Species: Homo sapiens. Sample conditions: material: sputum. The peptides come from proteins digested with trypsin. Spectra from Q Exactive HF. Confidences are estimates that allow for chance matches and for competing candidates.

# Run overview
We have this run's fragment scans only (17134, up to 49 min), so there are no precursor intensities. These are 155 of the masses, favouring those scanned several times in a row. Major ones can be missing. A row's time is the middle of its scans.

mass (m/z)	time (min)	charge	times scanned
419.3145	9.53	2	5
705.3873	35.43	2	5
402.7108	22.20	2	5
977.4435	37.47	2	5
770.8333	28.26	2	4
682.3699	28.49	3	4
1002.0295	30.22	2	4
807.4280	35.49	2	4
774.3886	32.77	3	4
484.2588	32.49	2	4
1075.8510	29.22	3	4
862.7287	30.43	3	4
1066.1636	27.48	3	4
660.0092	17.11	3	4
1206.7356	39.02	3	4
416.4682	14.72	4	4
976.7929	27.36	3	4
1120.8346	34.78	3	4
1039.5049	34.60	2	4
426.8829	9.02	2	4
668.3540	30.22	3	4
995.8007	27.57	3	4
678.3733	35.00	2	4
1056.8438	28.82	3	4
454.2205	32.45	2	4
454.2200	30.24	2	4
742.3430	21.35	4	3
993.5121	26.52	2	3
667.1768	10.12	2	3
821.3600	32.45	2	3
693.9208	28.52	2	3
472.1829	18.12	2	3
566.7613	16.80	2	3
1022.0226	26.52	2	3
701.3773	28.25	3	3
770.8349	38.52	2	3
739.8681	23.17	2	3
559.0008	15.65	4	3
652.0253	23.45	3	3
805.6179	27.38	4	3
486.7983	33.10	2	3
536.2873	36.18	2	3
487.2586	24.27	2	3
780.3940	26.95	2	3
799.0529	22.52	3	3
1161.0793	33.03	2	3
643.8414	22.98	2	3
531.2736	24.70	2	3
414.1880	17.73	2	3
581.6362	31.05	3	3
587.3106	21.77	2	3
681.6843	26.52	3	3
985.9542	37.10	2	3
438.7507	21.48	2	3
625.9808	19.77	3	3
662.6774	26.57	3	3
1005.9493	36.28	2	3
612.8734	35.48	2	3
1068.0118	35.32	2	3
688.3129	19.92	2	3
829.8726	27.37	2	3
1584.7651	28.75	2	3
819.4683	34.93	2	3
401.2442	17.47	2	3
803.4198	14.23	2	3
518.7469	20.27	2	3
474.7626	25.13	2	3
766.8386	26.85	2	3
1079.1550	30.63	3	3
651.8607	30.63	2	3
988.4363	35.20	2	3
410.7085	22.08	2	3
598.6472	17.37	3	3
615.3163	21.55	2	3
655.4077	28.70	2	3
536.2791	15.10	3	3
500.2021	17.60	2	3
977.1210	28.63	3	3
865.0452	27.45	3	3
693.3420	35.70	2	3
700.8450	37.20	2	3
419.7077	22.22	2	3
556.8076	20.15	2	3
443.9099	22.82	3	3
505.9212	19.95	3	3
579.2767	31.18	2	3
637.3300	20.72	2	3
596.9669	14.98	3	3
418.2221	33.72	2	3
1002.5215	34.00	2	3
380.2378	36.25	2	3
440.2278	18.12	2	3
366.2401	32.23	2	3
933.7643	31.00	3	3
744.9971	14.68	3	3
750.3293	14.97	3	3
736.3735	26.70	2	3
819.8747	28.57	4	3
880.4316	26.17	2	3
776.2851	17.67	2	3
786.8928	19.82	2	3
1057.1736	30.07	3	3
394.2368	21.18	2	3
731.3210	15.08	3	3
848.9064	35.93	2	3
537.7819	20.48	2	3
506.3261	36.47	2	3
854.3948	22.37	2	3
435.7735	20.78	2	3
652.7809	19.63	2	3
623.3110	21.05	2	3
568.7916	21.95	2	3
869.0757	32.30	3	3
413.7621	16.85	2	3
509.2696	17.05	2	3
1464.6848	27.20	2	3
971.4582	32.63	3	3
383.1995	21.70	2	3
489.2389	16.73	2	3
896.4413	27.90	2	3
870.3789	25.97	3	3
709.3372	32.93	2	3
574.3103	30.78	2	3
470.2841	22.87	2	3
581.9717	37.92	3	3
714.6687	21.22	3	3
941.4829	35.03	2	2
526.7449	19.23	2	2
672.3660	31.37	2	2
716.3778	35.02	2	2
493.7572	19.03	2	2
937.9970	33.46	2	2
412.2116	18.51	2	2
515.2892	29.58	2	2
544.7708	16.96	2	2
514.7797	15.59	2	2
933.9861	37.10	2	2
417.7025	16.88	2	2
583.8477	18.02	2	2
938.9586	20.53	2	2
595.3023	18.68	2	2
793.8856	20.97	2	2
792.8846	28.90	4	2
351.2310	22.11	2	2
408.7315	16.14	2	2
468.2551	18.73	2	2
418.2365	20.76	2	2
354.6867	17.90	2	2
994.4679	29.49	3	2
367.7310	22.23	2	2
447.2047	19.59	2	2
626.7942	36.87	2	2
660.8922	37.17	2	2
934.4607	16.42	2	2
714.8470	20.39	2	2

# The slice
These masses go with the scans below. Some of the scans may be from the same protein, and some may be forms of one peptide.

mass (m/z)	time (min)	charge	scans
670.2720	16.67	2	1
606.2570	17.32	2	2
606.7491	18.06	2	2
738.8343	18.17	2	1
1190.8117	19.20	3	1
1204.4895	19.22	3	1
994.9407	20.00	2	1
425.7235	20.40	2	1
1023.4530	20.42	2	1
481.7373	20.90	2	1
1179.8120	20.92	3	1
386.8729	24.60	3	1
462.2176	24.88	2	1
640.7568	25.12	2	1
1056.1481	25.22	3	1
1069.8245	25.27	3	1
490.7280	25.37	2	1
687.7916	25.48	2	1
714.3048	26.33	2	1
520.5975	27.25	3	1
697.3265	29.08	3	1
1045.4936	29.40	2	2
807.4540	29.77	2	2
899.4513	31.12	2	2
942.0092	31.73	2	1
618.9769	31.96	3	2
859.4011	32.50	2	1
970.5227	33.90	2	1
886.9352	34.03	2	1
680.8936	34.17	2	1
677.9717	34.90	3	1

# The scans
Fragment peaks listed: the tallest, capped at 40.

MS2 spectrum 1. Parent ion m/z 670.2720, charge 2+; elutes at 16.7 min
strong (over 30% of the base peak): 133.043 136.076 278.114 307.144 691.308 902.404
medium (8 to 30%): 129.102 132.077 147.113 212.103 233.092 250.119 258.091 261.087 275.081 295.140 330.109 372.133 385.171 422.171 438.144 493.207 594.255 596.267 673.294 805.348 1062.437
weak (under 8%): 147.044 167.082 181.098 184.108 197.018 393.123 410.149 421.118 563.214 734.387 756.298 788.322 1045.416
First choice: YNC(+57.02)PNPTADC(+57.02)K (0.99)
Source protein: CD59 glycoprotein (CD59, P13987)
Identified fragments:
129.102 y1-18
133.043 imm. C(cam)
136.076 imm. Y
147.113 y1
184.108 internal PN-28
212.103 internal PN
250.119 a2
258.091 internal C(+57.02)P
261.087 b2-17
275.081 internal NC(+57.02)
278.114 b2
307.144 y2
372.133 internal NC(+57.02)P
385.171 internal PTAD
410.149 a3
421.118 b3-17
422.171 y3
438.144 b3
493.207 y4
594.255 y5
596.267 internal PNPTAD
673.294 y6-18
691.308 y6
788.322 y7-17
805.348 y7
902.404 y8
1045.416 y9-17
1062.437 y9

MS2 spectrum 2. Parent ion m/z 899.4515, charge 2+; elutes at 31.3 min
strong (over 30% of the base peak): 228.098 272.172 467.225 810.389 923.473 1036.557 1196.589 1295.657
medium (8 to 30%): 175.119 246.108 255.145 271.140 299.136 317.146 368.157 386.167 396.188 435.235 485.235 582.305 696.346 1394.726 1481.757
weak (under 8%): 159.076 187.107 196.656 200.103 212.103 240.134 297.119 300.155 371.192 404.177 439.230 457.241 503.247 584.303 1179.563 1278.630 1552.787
First choice: SGTASVVC(+57.02)LLNNFYPR (0.99)
Source protein: Immunoglobulin kappa light chain (P0DOX7) (or a close relative)
Identified fragments:
159.076 internal GT
175.119 y1
187.107 internal SV
228.098 b3-18
246.108 b3
255.145 y2-17
272.172 y2
299.136 b4-18
317.146 b4
386.167 b5-18
404.177 b5
435.235 y3
485.235 b6-18
503.247 b6
582.305 y4
584.303 b7-18
696.346 y5
810.389 y6
923.473 y7
1036.557 y8
1179.563 y9-17
1196.589 y9
1278.630 y10-17
1295.657 y10
1394.726 y11
1481.757 y12
1552.787 y13

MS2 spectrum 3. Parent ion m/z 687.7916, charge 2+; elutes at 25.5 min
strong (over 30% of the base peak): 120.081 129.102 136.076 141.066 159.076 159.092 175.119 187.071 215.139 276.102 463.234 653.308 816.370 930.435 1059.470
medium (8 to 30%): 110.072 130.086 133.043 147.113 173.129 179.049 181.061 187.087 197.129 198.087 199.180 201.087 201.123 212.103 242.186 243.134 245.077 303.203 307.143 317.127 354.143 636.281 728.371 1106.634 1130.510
First choice: ADEGWYW(+3.99)C(+57.02)GVK (0.90)
Source protein: Polymeric immunoglobulin receptor (PIGR, P01833)
Identified fragments:
129.102 y1-18
130.086 y1-17
133.043 imm. C(cam)
136.076 imm. Y
147.113 y1
159.076 a2
159.092 imm. W
187.071 b2
245.077 internal DE
303.203 y3
317.127 internal C(+57.02)GV
354.143 internal YW(+3.99)
463.234 y4
636.281 y5-17
653.308 y5
816.370 y6
1059.470 y8

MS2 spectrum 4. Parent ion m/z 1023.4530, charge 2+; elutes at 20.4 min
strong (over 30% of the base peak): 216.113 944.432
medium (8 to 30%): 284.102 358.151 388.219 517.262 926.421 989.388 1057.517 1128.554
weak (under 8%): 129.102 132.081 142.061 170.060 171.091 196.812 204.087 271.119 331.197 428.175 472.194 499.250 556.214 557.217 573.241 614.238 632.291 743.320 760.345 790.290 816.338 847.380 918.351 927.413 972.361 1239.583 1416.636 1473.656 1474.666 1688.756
First choice: (+57.02)-WNNTGC(+57.02)QALPSQDEGPSK (0.70); else none of these (0.30)
Source protein: Polymeric immunoglobulin receptor (PIGR, P01833), if the peptide is right
Identified fragments:
129.102 y1-18
216.113 a1
331.197 y3
358.151 b2
388.219 y4
428.175 internal PSQD
472.194 b3
499.250 y5-18
517.262 y5
556.214 b4-17
557.217 internal PSQDE
573.241 b4
614.238 internal PSQDEG
632.291 y6
743.320 y7-17
760.345 y7
790.290 b6
847.380 y8
918.351 b7
926.421 y9-18
927.413 y9-17
944.432 y9
972.361 b8-17
989.388 b8
1057.517 y10
1128.554 y11
1239.583 y12-17
1416.636 y13
1473.656 y14
1474.666 y14 isotope
1688.756 y16

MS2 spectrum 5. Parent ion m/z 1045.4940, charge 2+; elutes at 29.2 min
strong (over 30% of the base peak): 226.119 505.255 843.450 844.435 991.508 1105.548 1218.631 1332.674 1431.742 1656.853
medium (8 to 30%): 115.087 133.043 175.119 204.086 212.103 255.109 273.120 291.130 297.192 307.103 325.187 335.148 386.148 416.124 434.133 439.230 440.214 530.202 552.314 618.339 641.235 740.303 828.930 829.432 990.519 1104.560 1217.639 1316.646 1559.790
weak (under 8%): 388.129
First choice: EGSC(+57.02)PQVNINFPQ(+0.98)LGLC(+57.02)R (0.55); else EGSC(+57.02)PQVNIN(+0.98)FPQLGLC(+57.02)R (0.40)
The doubt is over which residue is modified.
Source protein: WAP four-disulfide core domain protein 2 (WFDC2, Q14508)
Identified fragments (best match):
133.043 imm. C(cam)
175.119 y1
226.119 internal PQ
325.187 internal PQV
335.148 y2
386.148 internal C(+57.02)PQ
416.124 b4-18
434.133 b4
439.230 internal PQVN
505.255 y4
552.314 internal PQVNI
618.339 y5
641.235 b6-18
740.303 b7-18
828.930 y14(2+)
829.432 y14(2+) isotope
844.435 y7
991.508 y8
1105.548 y9
1218.631 y10
1332.674 y11
1431.742 y12
1559.790 y13
1656.853 y14

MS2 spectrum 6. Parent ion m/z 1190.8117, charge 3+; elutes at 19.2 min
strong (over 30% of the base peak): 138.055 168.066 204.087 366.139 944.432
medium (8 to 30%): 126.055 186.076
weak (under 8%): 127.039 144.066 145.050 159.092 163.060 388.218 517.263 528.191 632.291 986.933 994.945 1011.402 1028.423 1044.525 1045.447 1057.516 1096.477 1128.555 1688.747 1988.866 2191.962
First choice: WN(+1581.56)NTGC(+57.02)QALPSQDEGPSK (0.90)
Source protein: Polymeric immunoglobulin receptor (PIGR, P01833)
Identified fragments:
138.055 ox HexNAc fragment
144.066 ox HexNAc fragment
159.092 imm. W
168.066 ox HexNAc-2H2O
186.076 ox HexNAc-H2O
204.087 ox HexNAc
366.139 ox HexHexNAc
388.218 y4
517.263 y5
528.191 ox Hex2HexNAc
632.291 y6
944.432 y9
994.945 Y0(2+)
1028.423 b9-17
1045.447 b9
1057.516 y10
1096.477 Y1(2+)
1128.555 y11
1688.747 y16
1988.866 Y0
2191.962 Y1

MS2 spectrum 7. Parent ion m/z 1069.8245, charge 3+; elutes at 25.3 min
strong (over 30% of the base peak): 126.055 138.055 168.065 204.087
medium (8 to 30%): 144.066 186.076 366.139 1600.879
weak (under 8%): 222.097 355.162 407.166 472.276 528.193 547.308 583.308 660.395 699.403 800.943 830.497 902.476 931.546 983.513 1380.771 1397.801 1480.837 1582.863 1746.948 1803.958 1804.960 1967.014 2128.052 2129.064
First choice: VPGN(+1809.67)VTAVLGETLK (0.90)
Source protein: Polymeric immunoglobulin receptor (PIGR, P01833)
Identified fragments:
138.055 ox HexNAc fragment
144.066 ox HexNAc fragment
168.065 ox HexNAc-2H2O
186.076 ox HexNAc-H2O
204.087 ox HexNAc
366.139 ox HexHexNAc
472.276 y4-18
528.193 ox Hex2HexNAc
547.308 y5
660.395 y6
699.403 Y0(2+)
800.943 Y1(2+)
830.497 y8
902.476 Y2(2+)
931.546 y9
983.513 Y3(2+)
1397.801 Y0
1600.879 Y1
1746.948 Y1+Fuc
1803.958 Y2
1804.960 Y2 isotope
2128.052 Y4
2129.064 Y4 isotope

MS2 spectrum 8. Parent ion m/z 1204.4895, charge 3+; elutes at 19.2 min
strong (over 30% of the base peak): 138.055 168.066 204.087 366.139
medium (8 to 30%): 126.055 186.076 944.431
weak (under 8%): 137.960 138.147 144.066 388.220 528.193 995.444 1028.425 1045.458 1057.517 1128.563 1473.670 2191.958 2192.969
First choice: no reliable match

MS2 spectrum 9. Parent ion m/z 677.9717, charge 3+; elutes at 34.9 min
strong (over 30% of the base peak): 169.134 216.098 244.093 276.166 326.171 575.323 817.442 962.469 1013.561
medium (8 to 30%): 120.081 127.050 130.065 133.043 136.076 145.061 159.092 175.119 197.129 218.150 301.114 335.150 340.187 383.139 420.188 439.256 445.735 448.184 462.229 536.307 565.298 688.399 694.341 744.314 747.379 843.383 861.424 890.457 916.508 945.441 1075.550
First choice: (+57.02)-DAGFYWC(+57.02)LTNGDTLWR (0.65); else D(+57.02)AGFYWC(+57.02)LTNGDTLWR (0.05); else none of these (0.30)
The doubt is over which residue is modified.
Source protein: Polymeric immunoglobulin receptor (PIGR, P01833), if the peptide is right
Identified fragments (best match):
120.081 imm. F
133.043 imm. C(cam)
136.076 imm. Y
145.061 a1
159.092 imm. W
175.119 y1
216.098 a2
244.093 b2
301.114 b3
420.188 a4
448.184 b4
747.379 y6
861.424 y7
945.441 y8-17
962.469 y8
1075.550 y9

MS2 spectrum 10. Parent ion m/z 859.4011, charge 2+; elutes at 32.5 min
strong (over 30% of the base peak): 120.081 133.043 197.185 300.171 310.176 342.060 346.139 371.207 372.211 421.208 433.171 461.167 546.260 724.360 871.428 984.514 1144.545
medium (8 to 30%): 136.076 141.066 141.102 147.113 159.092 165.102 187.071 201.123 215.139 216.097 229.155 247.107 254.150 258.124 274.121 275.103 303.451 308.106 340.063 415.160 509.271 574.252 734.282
First choice: (-17.03)-QYADIC(+57.02)LFNTAQYK (0.99)
Source protein: Beta-arrestin-1 (ARRB1, P49407)
Identified fragments:
120.081 imm. F
133.043 imm. C(cam)
136.076 imm. Y
147.113 y1
187.071 internal AD
216.097 internal NT
247.107 a2
274.121 internal IC(+57.02)
275.103 b2
310.176 y2
346.139 b3
421.208 y3-17
433.171 a4
461.167 b4
509.271 y4
546.260 a5
574.252 b5
724.360 y6
734.282 b6
871.428 y7
984.514 y8
1144.545 y9

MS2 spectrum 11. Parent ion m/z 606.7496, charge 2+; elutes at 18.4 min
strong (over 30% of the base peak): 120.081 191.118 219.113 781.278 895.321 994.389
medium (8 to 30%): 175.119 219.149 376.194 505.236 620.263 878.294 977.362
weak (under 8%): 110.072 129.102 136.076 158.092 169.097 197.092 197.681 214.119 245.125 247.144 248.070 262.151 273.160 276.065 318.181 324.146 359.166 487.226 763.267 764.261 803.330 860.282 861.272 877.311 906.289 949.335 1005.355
First choice: AFVN(+0.98)C(+57.02)DENSR (0.75); else none of these (0.25)
Source protein: Polymeric immunoglobulin receptor (PIGR, P01833), if the peptide is right
Identified fragments:
120.081 imm. F
158.092 y1-17
175.119 y1
191.118 a2
219.113 b2
219.149 internal FV-28
245.125 y2-17
247.144 internal FV
248.070 internal N(+0.98)C(+57.02)-28
262.151 y2
276.065 internal N(+0.98)C(+57.02)
318.181 b3
359.166 y3-17
376.194 y3
487.226 y4-18
505.236 y4
620.263 y5
763.267 y6-17
877.311 y7-18
878.294 y7-17
895.321 y7
977.362 y8-17
994.389 y8

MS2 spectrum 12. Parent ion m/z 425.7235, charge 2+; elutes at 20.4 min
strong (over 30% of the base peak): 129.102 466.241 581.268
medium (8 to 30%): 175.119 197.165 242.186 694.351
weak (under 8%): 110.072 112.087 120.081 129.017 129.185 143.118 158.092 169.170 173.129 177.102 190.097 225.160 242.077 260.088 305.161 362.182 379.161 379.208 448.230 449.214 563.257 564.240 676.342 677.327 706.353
First choice: (+57.02)-VLDSGFR (0.90)
Source protein: Polymeric immunoglobulin receptor (PIGR, P01833)
Identified fragments:
112.087 imm. R-17
120.081 imm. F
129.102 a1
158.092 y1-17
175.119 y1
242.077 internal DSG-18
242.186 a2
260.088 internal DSG
305.161 y2-17
362.182 y3-17
379.208 y3
448.230 y4-18
449.214 y4-17
466.241 y4
563.257 y5-18
564.240 y5-17
581.268 y5
677.327 y6-17
694.351 y6

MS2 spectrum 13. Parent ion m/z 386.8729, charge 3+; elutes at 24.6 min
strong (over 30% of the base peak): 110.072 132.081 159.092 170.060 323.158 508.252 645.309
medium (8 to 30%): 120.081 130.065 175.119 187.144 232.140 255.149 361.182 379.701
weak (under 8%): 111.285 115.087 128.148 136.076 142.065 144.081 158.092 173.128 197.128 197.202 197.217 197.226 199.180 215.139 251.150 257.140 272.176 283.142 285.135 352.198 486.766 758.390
First choice: WLTLHFEGR (0.99)
Source protein: Protein-glutamine gamma-glutamyltransferase 2 (TGM2, P21980)
Identified fragments:
110.072 imm. H
120.081 imm. F
158.092 y1-17
159.092 imm. W
175.119 y1
187.144 internal LT-28
197.128 internal LT-18
215.139 internal LT
232.140 y2
251.150 internal LH
257.140 internal HF-28
272.176 a2
285.135 internal HF
323.158 y5(2+)
352.198 internal TLH
361.182 y3
379.701 y6(2+)
486.766 y8(2+)
508.252 y4
645.309 y5
758.390 y6

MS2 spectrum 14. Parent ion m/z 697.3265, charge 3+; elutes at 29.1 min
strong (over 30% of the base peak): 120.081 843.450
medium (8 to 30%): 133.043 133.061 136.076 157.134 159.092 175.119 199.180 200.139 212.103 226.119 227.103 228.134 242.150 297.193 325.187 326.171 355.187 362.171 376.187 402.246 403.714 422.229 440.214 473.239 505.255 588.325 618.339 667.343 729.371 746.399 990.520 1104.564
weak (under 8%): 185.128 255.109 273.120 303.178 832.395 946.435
First choice: EGSC(+57.02)PQ(+0.98)VNINFPQLGLC(+57.02)R (0.40); else EGSC(+57.02)PQVN(+0.98)INFPQLGLC(+57.02)R (0.30); else EGSC(+57.02)PQVNINFPQLGLC(+57.02)R picked at isotope +1 (0.10); else none of these (0.20)
Source protein: WAP four-disulfide core domain protein 2 (WFDC2, Q14508)
Identified fragments (best match):
120.081 imm. F
133.043 imm. C(cam)
175.119 y1
200.139 internal NI-28
226.119 internal PQ
227.103 internal PQ(+0.98)
228.134 internal NI
242.150 internal QL
326.171 internal PQ(+0.98)V
422.229 y7(2+)
440.214 internal PQ(+0.98)VN
505.255 y4
618.339 y5
667.343 internal PQ(+0.98)VNIN
729.371 y6-17
746.399 y6
843.450 y7
990.520 y8
1104.564 y9

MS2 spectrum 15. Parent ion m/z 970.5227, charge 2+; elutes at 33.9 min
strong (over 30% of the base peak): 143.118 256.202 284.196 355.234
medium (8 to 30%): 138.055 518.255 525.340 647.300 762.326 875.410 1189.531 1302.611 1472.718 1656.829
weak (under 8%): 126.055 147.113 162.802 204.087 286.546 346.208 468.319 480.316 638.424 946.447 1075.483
First choice: (+57.02)-ILAIGLINEALDEGDAQK (0.70); else none of these (0.30)
Source protein: Ras GTPase-activating-like protein IQGAP1 (IQGAP1, P46940), if the peptide is right
Identified fragments:
143.118 a1
147.113 y1
256.202 a2
284.196 b2
346.208 y3
355.234 b3
468.319 b4
518.255 y5
525.340 b5
638.424 b6
647.300 y6
762.326 y7
875.410 y8
946.447 y9
1075.483 y10
1189.531 y11
1302.611 y12
1472.718 y14
1656.829 y16

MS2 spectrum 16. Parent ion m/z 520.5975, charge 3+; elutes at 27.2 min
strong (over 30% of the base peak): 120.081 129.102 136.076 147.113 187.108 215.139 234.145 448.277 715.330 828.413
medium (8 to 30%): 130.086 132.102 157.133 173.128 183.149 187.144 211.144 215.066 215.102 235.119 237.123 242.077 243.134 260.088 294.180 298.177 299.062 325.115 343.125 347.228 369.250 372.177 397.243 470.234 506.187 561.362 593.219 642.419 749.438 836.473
First choice: (+57.02)-DSTYSLSSTLTLSK (0.70); else none of these (0.30)
Source protein: Immunoglobulin kappa light chain (P0DOX7) (or a close relative), if the peptide is right
Identified fragments:
129.102 y1-18
130.086 y1-17
136.076 imm. Y
147.113 y1
234.145 y2
242.077 b2-18
260.088 b2
343.125 b3-18
347.228 y3
448.277 y4
506.187 b4-18
561.362 y5
593.219 b5-18
749.438 y7
836.473 y8

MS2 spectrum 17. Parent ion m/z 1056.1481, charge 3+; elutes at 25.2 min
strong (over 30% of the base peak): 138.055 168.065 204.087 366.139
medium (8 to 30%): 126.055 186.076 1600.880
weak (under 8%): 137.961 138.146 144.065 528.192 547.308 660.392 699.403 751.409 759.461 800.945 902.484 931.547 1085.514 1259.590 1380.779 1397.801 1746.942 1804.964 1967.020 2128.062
First choice: VPGN(+1768.64)VTAVLGETLK (0.90)
Source protein: Polymeric immunoglobulin receptor (PIGR, P01833)
Identified fragments:
138.055 ox HexNAc fragment
144.065 ox HexNAc fragment
168.065 ox HexNAc-2H2O
186.076 ox HexNAc-H2O
204.087 ox HexNAc
366.139 ox HexHexNAc
528.192 ox Hex2HexNAc
547.308 y5
660.392 y6
699.403 Y0(2+)
759.461 y7
800.945 Y1(2+)
902.484 Y2(2+)
931.547 y9
1397.801 Y0
1600.880 Y1
1746.942 Y1+Fuc
2128.062 Y4

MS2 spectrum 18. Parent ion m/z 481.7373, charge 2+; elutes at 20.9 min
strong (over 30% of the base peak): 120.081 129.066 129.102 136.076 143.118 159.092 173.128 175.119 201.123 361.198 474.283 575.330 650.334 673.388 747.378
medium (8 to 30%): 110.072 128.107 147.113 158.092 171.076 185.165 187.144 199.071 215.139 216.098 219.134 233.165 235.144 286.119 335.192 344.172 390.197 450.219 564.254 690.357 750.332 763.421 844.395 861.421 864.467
First choice: TNGDTLWR (0.99)
Source protein: Polymeric immunoglobulin receptor (PIGR, P01833)
Identified fragments:
158.092 y1-17
159.092 imm. W
175.119 y1
199.071 b2-17
216.098 b2
344.172 y2-17
361.198 y2
474.283 y3
575.330 y4
690.357 y5
747.378 y6
844.395 y7-17
861.421 y7

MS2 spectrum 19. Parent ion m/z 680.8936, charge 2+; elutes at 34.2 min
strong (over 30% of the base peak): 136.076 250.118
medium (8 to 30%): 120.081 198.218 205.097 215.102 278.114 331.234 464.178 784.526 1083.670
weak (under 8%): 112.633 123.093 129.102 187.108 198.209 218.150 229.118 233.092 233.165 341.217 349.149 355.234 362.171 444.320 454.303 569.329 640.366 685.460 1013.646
First choice: (+57.02)-GYADIVQLLLAK (0.65); else none of these (0.35)
Source protein: Osteoclast-stimulating factor 1 (OSTF1, Q92882), if the peptide is right
Identified fragments:
129.102 y1-18
136.076 imm. Y
218.150 y2
229.118 internal DI
250.118 a2
278.114 b2
331.234 y3
341.217 internal IVQ
349.149 b3
355.234 internal QLL
444.320 y4
454.303 internal IVQL
464.178 b4
685.460 y6
784.526 y7
1083.670 y10

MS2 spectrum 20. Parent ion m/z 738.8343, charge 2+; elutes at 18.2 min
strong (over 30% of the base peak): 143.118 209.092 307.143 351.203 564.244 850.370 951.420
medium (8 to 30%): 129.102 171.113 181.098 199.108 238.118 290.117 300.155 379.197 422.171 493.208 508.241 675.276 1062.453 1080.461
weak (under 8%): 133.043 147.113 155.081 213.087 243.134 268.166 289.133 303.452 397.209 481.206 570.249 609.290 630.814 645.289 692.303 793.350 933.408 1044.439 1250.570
First choice: EPGLETGTQAADC(+57.02)K (0.99)
Source protein: CHD9 neighbor protein (CHD9NB, A0A1B0GV96)
Identified fragments:
129.102 y1-18
133.043 imm. C(cam)
143.118 internal GL-28
147.113 y1
155.081 internal PG
171.113 internal GL
199.108 a2
209.092 b2-18
243.134 internal LE
268.166 internal PGL
289.133 y2-18
290.117 y2-17
300.155 internal GLE
307.143 y2
379.197 b4-18
397.209 b4
422.171 y3
493.208 y4
508.241 b5-18
564.244 y5
609.290 b6-18
675.276 y6-17
692.303 y6
793.350 y7
850.370 y8
933.408 y9-18
951.420 y9
1062.453 y10-18
1080.461 y10
1250.570 y12

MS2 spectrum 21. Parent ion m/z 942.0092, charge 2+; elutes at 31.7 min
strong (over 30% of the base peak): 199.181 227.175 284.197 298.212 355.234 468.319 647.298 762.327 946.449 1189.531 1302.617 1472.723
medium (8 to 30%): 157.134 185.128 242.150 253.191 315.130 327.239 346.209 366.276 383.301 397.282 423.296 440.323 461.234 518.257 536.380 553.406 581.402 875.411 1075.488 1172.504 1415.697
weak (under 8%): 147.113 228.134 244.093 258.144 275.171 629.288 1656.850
First choice: ILAIGLINEALDEGDAQK (0.99)
Source protein: Ras GTPase-activating-like protein IQGAP1 (IQGAP1, P46940)
Identified fragments:
147.113 y1
157.134 internal LA-28
185.128 internal LA
199.181 a2
227.175 b2
228.134 internal IN
242.150 internal AIG
244.093 internal NE
258.144 y2-17
275.171 y2
284.197 internal IGL
298.212 b3
315.130 internal NEA
346.209 y3
355.234 internal LAIG
397.282 internal IGLI
440.323 a5
461.234 y4
468.319 b5
518.257 y5
553.406 a6
581.402 b6
629.288 y6-18
647.298 y6
762.327 y7
875.411 y8
946.449 y9
1075.488 y10
1172.504 y11-17
1189.531 y11
1302.617 y12
1415.697 y13
1472.723 y14
1656.850 y16

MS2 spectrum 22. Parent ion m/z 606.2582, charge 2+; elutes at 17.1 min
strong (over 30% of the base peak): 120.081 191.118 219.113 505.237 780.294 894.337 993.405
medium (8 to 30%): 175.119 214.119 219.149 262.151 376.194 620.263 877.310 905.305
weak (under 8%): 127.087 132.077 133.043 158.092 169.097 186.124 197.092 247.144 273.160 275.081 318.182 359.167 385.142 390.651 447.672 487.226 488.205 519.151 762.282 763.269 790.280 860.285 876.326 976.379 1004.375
First choice: AFVNC(+57.02)DENSR (0.99)
Source protein: Polymeric immunoglobulin receptor (PIGR, P01833)
Identified fragments:
120.081 imm. F
133.043 imm. C(cam)
158.092 y1-17
175.119 y1
186.124 internal VN-28
191.118 a2
214.119 internal VN
219.113 b2
219.149 internal FV-28
247.144 internal FV
262.151 y2
275.081 internal NC(+57.02)
318.182 b3
359.167 y3-17
376.194 y3
390.651 y6(2+)
447.672 y7(2+)
487.226 y4-18
488.205 y4-17
505.237 y4
519.151 internal NC(+57.02)DE
620.263 y5
762.282 y6-18
763.269 y6-17
780.294 y6
876.326 y7-18
877.310 y7-17
894.337 y7
976.379 y8-17
993.405 y8

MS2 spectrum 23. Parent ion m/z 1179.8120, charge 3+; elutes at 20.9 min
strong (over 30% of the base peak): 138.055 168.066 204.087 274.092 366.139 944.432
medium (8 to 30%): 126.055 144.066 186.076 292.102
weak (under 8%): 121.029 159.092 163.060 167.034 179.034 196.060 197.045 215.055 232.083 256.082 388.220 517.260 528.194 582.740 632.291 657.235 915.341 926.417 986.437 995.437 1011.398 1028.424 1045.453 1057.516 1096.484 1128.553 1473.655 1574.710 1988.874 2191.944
First choice: WN(+1548.54)NTGC(+57.02)QALPSQDEGPSK (0.90)
Source protein: Polymeric immunoglobulin receptor (PIGR, P01833)
Identified fragments:
138.055 ox HexNAc fragment
144.066 ox HexNAc fragment
159.092 imm. W
168.066 ox HexNAc-2H2O
186.076 ox HexNAc-H2O
204.087 ox HexNAc
274.092 ox NeuAc-H2O
292.102 ox NeuAc
366.139 ox HexHexNAc
388.220 y4
517.260 y5
528.194 ox Hex2HexNAc
632.291 y6
657.235 ox HexHexNAcNeuAc
915.341 b8-17
926.417 y9-18
944.432 y9
1028.424 b9-17
1045.453 b9
1057.516 y10
1096.484 Y1(2+)
1128.553 y11
1473.655 y14
1574.710 y15
1988.874 Y0
2191.944 Y1

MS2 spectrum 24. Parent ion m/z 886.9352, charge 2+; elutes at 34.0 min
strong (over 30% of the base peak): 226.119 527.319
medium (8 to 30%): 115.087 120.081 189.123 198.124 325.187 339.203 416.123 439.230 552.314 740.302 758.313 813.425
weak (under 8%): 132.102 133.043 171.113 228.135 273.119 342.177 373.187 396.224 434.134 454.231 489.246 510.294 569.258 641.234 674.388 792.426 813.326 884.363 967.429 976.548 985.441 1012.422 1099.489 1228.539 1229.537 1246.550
First choice: EGSC(+57.02)PQVNINFPQLGL (0.90)
Source protein: WAP four-disulfide core domain protein 2 (WFDC2, Q14508)
Identified fragments:
120.081 imm. F
132.102 y1
133.043 imm. C(cam)
171.113 y2-18
189.123 y2
325.187 internal PQV
339.203 internal PQL
342.177 internal QVN
373.187 internal FPQ
396.224 internal PQLG
416.123 b4-18
434.134 b4
439.230 internal PQVN
489.246 internal NINF
510.294 y5-17
527.319 y5
552.314 internal PQVNI
641.234 b6-18
674.388 y6
740.302 b7-18
758.313 b7
967.429 b9-18
985.441 b9
1099.489 b10
1228.539 b11-18
1229.537 b11-17
1246.550 b11

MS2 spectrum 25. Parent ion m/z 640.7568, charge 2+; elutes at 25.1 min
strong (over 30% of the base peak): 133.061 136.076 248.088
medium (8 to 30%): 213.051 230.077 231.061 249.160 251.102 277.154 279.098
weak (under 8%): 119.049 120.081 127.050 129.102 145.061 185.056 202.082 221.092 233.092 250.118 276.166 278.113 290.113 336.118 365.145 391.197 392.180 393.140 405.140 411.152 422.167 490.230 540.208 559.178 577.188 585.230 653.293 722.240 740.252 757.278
First choice: GDYGSNYLYDN (0.99)
Source protein: Histatin-1 (HTN1, P15515)
Identified fragments:
133.061 y1
136.076 imm. Y
145.061 a2
202.082 internal SN
221.092 internal YG
230.077 y2-18
231.061 y2-17
248.088 y2
249.160 internal YL-28
250.118 internal NY-28
251.102 internal DY-28
277.154 internal YL
278.113 internal NY
279.098 internal DY
336.118 b3
365.145 a4
391.197 internal NYL
392.180 internal LYD
393.140 b4
411.152 y3
422.167 internal YGSN
577.188 b6-17
740.252 b7-17
757.278 b7

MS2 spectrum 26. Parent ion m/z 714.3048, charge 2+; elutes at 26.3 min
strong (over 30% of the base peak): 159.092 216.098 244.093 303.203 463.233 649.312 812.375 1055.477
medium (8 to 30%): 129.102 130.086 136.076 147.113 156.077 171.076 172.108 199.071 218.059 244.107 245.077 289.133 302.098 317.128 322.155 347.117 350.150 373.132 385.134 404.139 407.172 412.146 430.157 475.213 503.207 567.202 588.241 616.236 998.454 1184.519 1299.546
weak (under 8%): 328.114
Against scan 3, the neutral mass is about 53.03 Da heavier. The peaks in common include that scan's y1, y3 and y4.
First choice: (+57.02)-ADEGWYWC(+57.02)GVK (0.85); else none of these (0.15)
Source protein: Polymeric immunoglobulin receptor (PIGR, P01833)
Identified fragments:
129.102 y1-18
130.086 y1-17
136.076 imm. Y
147.113 y1
159.092 imm. W
216.098 a2
218.059 internal C(+57.02)G
244.093 b2
244.107 internal GW
245.077 internal DE
302.098 internal DEG
303.203 y3
317.128 internal C(+57.02)GV
322.155 internal WY-28
347.117 internal WC(+57.02)
350.150 internal WY
373.132 b3
404.139 internal WC(+57.02)G
407.172 internal GWY
412.146 b4-18
430.157 b4
463.233 y4
503.207 internal WC(+57.02)GV
567.202 internal YWC(+57.02)G
588.241 a5
616.236 b5
649.312 y5
812.375 y6
998.454 y7
1055.477 y8
1184.519 y9
1299.546 y10

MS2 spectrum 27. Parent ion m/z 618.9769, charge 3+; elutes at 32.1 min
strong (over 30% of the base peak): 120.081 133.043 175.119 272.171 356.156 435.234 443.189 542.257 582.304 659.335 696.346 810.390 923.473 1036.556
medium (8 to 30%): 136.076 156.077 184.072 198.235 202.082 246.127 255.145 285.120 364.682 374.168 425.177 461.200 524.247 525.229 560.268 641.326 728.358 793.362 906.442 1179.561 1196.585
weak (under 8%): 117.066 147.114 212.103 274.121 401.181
Against scan 2, this peptide measures about 57.02 Da heavier. The peaks in common include scan 2's y2, y3, y4, y5, y6, y7, y8 and y9. Moved by the same mass: scan 2's b4 to 374.168, b5 to 461.200, b6 to 560.268.
First choice: (+57.02)-SGTASVVC(+57.02)LLNNFYPR (0.75); else none of these (0.25)
Source protein: Immunoglobulin kappa light chain (P0DOX7) (or a close relative), if the peptide is right
Identified fragments:
117.066 a1
120.081 imm. F
133.043 imm. C(cam)
136.076 imm. Y
175.119 y1
184.072 b2-18
202.082 b2
246.127 internal C(+57.02)L-28
255.145 y2-17
272.171 y2
274.121 internal C(+57.02)L
285.120 b3-18
356.156 b4-18
374.168 b4
435.234 y3
443.189 b5-18
461.200 b5
542.257 b6-18
560.268 b6
582.304 y4
641.326 b7-18
659.335 b7
696.346 y5
793.362 y6-17
810.390 y6
906.442 y7-17
923.473 y7
1036.556 y8
1179.561 y9-17
1196.585 y9

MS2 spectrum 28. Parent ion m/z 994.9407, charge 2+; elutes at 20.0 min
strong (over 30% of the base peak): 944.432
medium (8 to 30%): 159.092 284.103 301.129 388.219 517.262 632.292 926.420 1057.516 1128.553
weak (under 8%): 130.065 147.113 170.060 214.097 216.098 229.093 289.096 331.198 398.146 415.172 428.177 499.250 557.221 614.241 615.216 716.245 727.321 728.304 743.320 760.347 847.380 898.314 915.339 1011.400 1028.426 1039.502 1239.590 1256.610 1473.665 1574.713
First choice: WNNTGC(+57.02)QALPSQDEGPSK (0.99)
Source protein: Polymeric immunoglobulin receptor (PIGR, P01833)
Identified fragments:
147.113 y1
159.092 imm. W
216.098 internal NT
229.093 internal NN
284.103 b2-17
289.096 internal C(+57.02)Q
301.129 b2
331.198 y3
388.219 y4
398.146 b3-17
415.172 b3
428.177 internal PSQD
499.250 y5-18
517.262 y5
557.221 internal PSQDE
614.241 internal PSQDEG
632.292 y6
716.245 b6-17
743.320 y7-17
760.347 y7
847.380 y8
915.339 b8-17
926.420 y9-18
944.432 y9
1028.426 b9-17
1039.502 y10-18
1057.516 y10
1128.553 y11
1239.590 y12-17
1256.610 y12
1473.665 y14
1574.713 y15

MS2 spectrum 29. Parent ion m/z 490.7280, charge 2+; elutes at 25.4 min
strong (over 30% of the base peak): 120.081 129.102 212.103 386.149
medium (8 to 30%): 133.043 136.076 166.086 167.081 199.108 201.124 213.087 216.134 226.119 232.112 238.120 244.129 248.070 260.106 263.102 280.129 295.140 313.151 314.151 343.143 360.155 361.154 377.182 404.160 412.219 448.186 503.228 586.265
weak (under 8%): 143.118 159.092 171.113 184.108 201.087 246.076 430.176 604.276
First choice: (+57.02)-VSC(+57.02)VTPNF (0.70); else none of these (0.30)
Source protein: WAP four-disulfide core domain protein 2 (WFDC2, Q14508), if the peptide is right
Identified fragments:
120.081 imm. F
129.102 a1
133.043 imm. C(cam)
166.086 y1
171.113 internal TP-28
184.108 internal PN-28
199.108 internal TP
201.124 internal VT
212.103 internal PN
216.134 a2
226.119 b2-18
232.112 internal C(+57.02)V-28
244.129 b2
248.070 internal SC(+57.02)
260.106 internal C(+57.02)V
263.102 y2-17
280.129 y2
295.140 internal TPN-18
313.151 internal TPN
343.143 internal C(+57.02)VT-18
360.155 y3-17
361.154 internal C(+57.02)VT
377.182 y3
386.149 b3-18
404.160 b3
412.219 internal VTPN
448.186 internal SC(+57.02)VT
503.228 b4
586.265 b5-18
604.276 b5

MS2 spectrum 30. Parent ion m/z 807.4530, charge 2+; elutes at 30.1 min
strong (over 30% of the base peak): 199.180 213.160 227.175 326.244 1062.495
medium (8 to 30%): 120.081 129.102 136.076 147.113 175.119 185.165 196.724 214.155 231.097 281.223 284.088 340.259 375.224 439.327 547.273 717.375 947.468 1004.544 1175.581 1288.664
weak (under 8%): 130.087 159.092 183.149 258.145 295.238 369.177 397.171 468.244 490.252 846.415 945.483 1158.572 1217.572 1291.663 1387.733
First choice: ILVLLDTEGLGDVEK (0.99)
Source protein: Guanylate-binding protein 1 (GBP1, P32455)
Identified fragments:
129.102 y1-18
130.087 y1-17
147.113 y1
185.165 internal LV-28
199.180 a2
213.160 internal LV
227.175 b2
231.097 internal TE
258.145 y2-18
326.244 b3
375.224 y3
439.327 b4
490.252 y4
547.273 y5
717.375 y7
846.415 y8
947.468 y9
1062.495 y10
1175.581 y11
1288.664 y12
1387.733 y13

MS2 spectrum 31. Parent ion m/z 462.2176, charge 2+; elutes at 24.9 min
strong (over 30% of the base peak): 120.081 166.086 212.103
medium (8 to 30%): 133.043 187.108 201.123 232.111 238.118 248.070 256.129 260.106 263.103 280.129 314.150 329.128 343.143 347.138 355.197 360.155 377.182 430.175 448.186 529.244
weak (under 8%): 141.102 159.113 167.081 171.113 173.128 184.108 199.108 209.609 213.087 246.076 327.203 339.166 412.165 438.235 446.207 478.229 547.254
First choice: VSC(+57.02)VTPNF (0.99)
Source protein: WAP four-disulfide core domain protein 2 (WFDC2, Q14508)
Identified fragments:
120.081 imm. F
133.043 imm. C(cam)
159.113 a2
166.086 y1
171.113 internal TP-28
173.128 internal VT-28
184.108 internal PN-28
187.108 b2
199.108 internal TP
201.123 internal VT
212.103 internal PN
232.111 internal C(+57.02)V-28
248.070 internal SC(+57.02)
260.106 internal C(+57.02)V
263.103 y2-17
280.129 y2
329.128 b3-18
347.138 b3
360.155 y3-17
377.182 y3
446.207 b4
448.186 internal SC(+57.02)VT
478.229 y4
529.244 b5-18
547.254 b5

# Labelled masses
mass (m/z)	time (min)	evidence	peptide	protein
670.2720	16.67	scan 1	YNC(+57.02)PNPTADC(+57.02)K	CD59
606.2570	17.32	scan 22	AFVNC(+57.02)DENSR	PIGR
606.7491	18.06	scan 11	AFVN(+0.98)C(+57.02)DENSR (uncertain)	PIGR, if the peptide is right
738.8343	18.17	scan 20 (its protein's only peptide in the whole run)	EPGLETGTQAADC(+57.02)K	CHD9NB (rests on one peptide)
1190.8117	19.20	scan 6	WN(+1581.56)NTGC(+57.02)QALPSQDEGPSK	PIGR
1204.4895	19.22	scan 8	unassigned	-
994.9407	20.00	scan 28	WNNTGC(+57.02)QALPSQDEGPSK	PIGR
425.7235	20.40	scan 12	(+57.02)-VLDSGFR	PIGR
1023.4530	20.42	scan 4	(+57.02)-WNNTGC(+57.02)QALPSQDEGPSK (uncertain)	PIGR, if the peptide is right
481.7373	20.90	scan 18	TNGDTLWR	PIGR
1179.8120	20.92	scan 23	WN(+1548.54)NTGC(+57.02)QALPSQDEGPSK	PIGR
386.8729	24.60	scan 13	WLTLHFEGR	TGM2
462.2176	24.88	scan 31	VSC(+57.02)VTPNF	WFDC2
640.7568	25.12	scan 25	GDYGSNYLYDN	HTN1
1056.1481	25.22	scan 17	VPGN(+1768.64)VTAVLGETLK	PIGR
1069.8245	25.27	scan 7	VPGN(+1809.67)VTAVLGETLK	PIGR
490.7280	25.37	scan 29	(+57.02)-VSC(+57.02)VTPNF (uncertain)	WFDC2, if the peptide is right
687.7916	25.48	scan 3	ADEGWYW(+3.99)C(+57.02)GVK	PIGR
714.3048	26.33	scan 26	(+57.02)-ADEGWYWC(+57.02)GVK	PIGR
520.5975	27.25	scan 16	(+57.02)-DSTYSLSSTLTLSK (uncertain)	Immunoglobulin kappa light chain (P0DOX7) (or a close relative), if the peptide is right
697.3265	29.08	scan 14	EGSC(+57.02)PQ(+0.98)VNINFPQLGLC(+57.02)R (modification uncertain)	WFDC2
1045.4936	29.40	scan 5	EGSC(+57.02)PQVNINFPQ(+0.98)LGLC(+57.02)R (site uncertain)	WFDC2
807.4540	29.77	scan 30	ILVLLDTEGLGDVEK	GBP1
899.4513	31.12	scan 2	SGTASVVC(+57.02)LLNNFYPR	Immunoglobulin kappa light chain (P0DOX7) (or a close relative)
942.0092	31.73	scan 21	ILAIGLINEALDEGDAQK	IQGAP1
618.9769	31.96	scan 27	(+57.02)-SGTASVVC(+57.02)LLNNFYPR (uncertain)	Immunoglobulin kappa light chain (P0DOX7) (or a close relative), if the peptide is right
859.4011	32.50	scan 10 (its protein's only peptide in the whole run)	(-17.03)-QYADIC(+57.02)LFNTAQYK	ARRB1 (rests on one peptide)
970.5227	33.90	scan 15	(+57.02)-ILAIGLINEALDEGDAQK (uncertain)	IQGAP1, if the peptide is right
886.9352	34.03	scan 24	EGSC(+57.02)PQVNINFPQLGL	WFDC2
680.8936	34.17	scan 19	(+57.02)-GYADIVQLLLAK (uncertain)	OSTF1, if the peptide is right
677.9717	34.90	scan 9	(+57.02)-DAGFYWC(+57.02)LTNGDTLWR (uncertain)	PIGR, if the peptide is right

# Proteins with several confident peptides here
- Scans 3, 6, 7, 12, 17, 18, 22, 23, 26 and 28: 6 peptides of Polymeric immunoglobulin receptor (PIGR, P01833). These scans cover residues 443-450, 466-479, 498-525, 537-547 and 586-592 of its 764 residues. Scans 4, 9 and 11 may belong here too.
- Scans 5, 14, 24 and 31: 3 peptides of WAP four-disulfide core domain protein 2 (WFDC2, Q14508). These scans cover residues 77-94 and 117-124 of its 124 residues. Scan 29 may belong here too.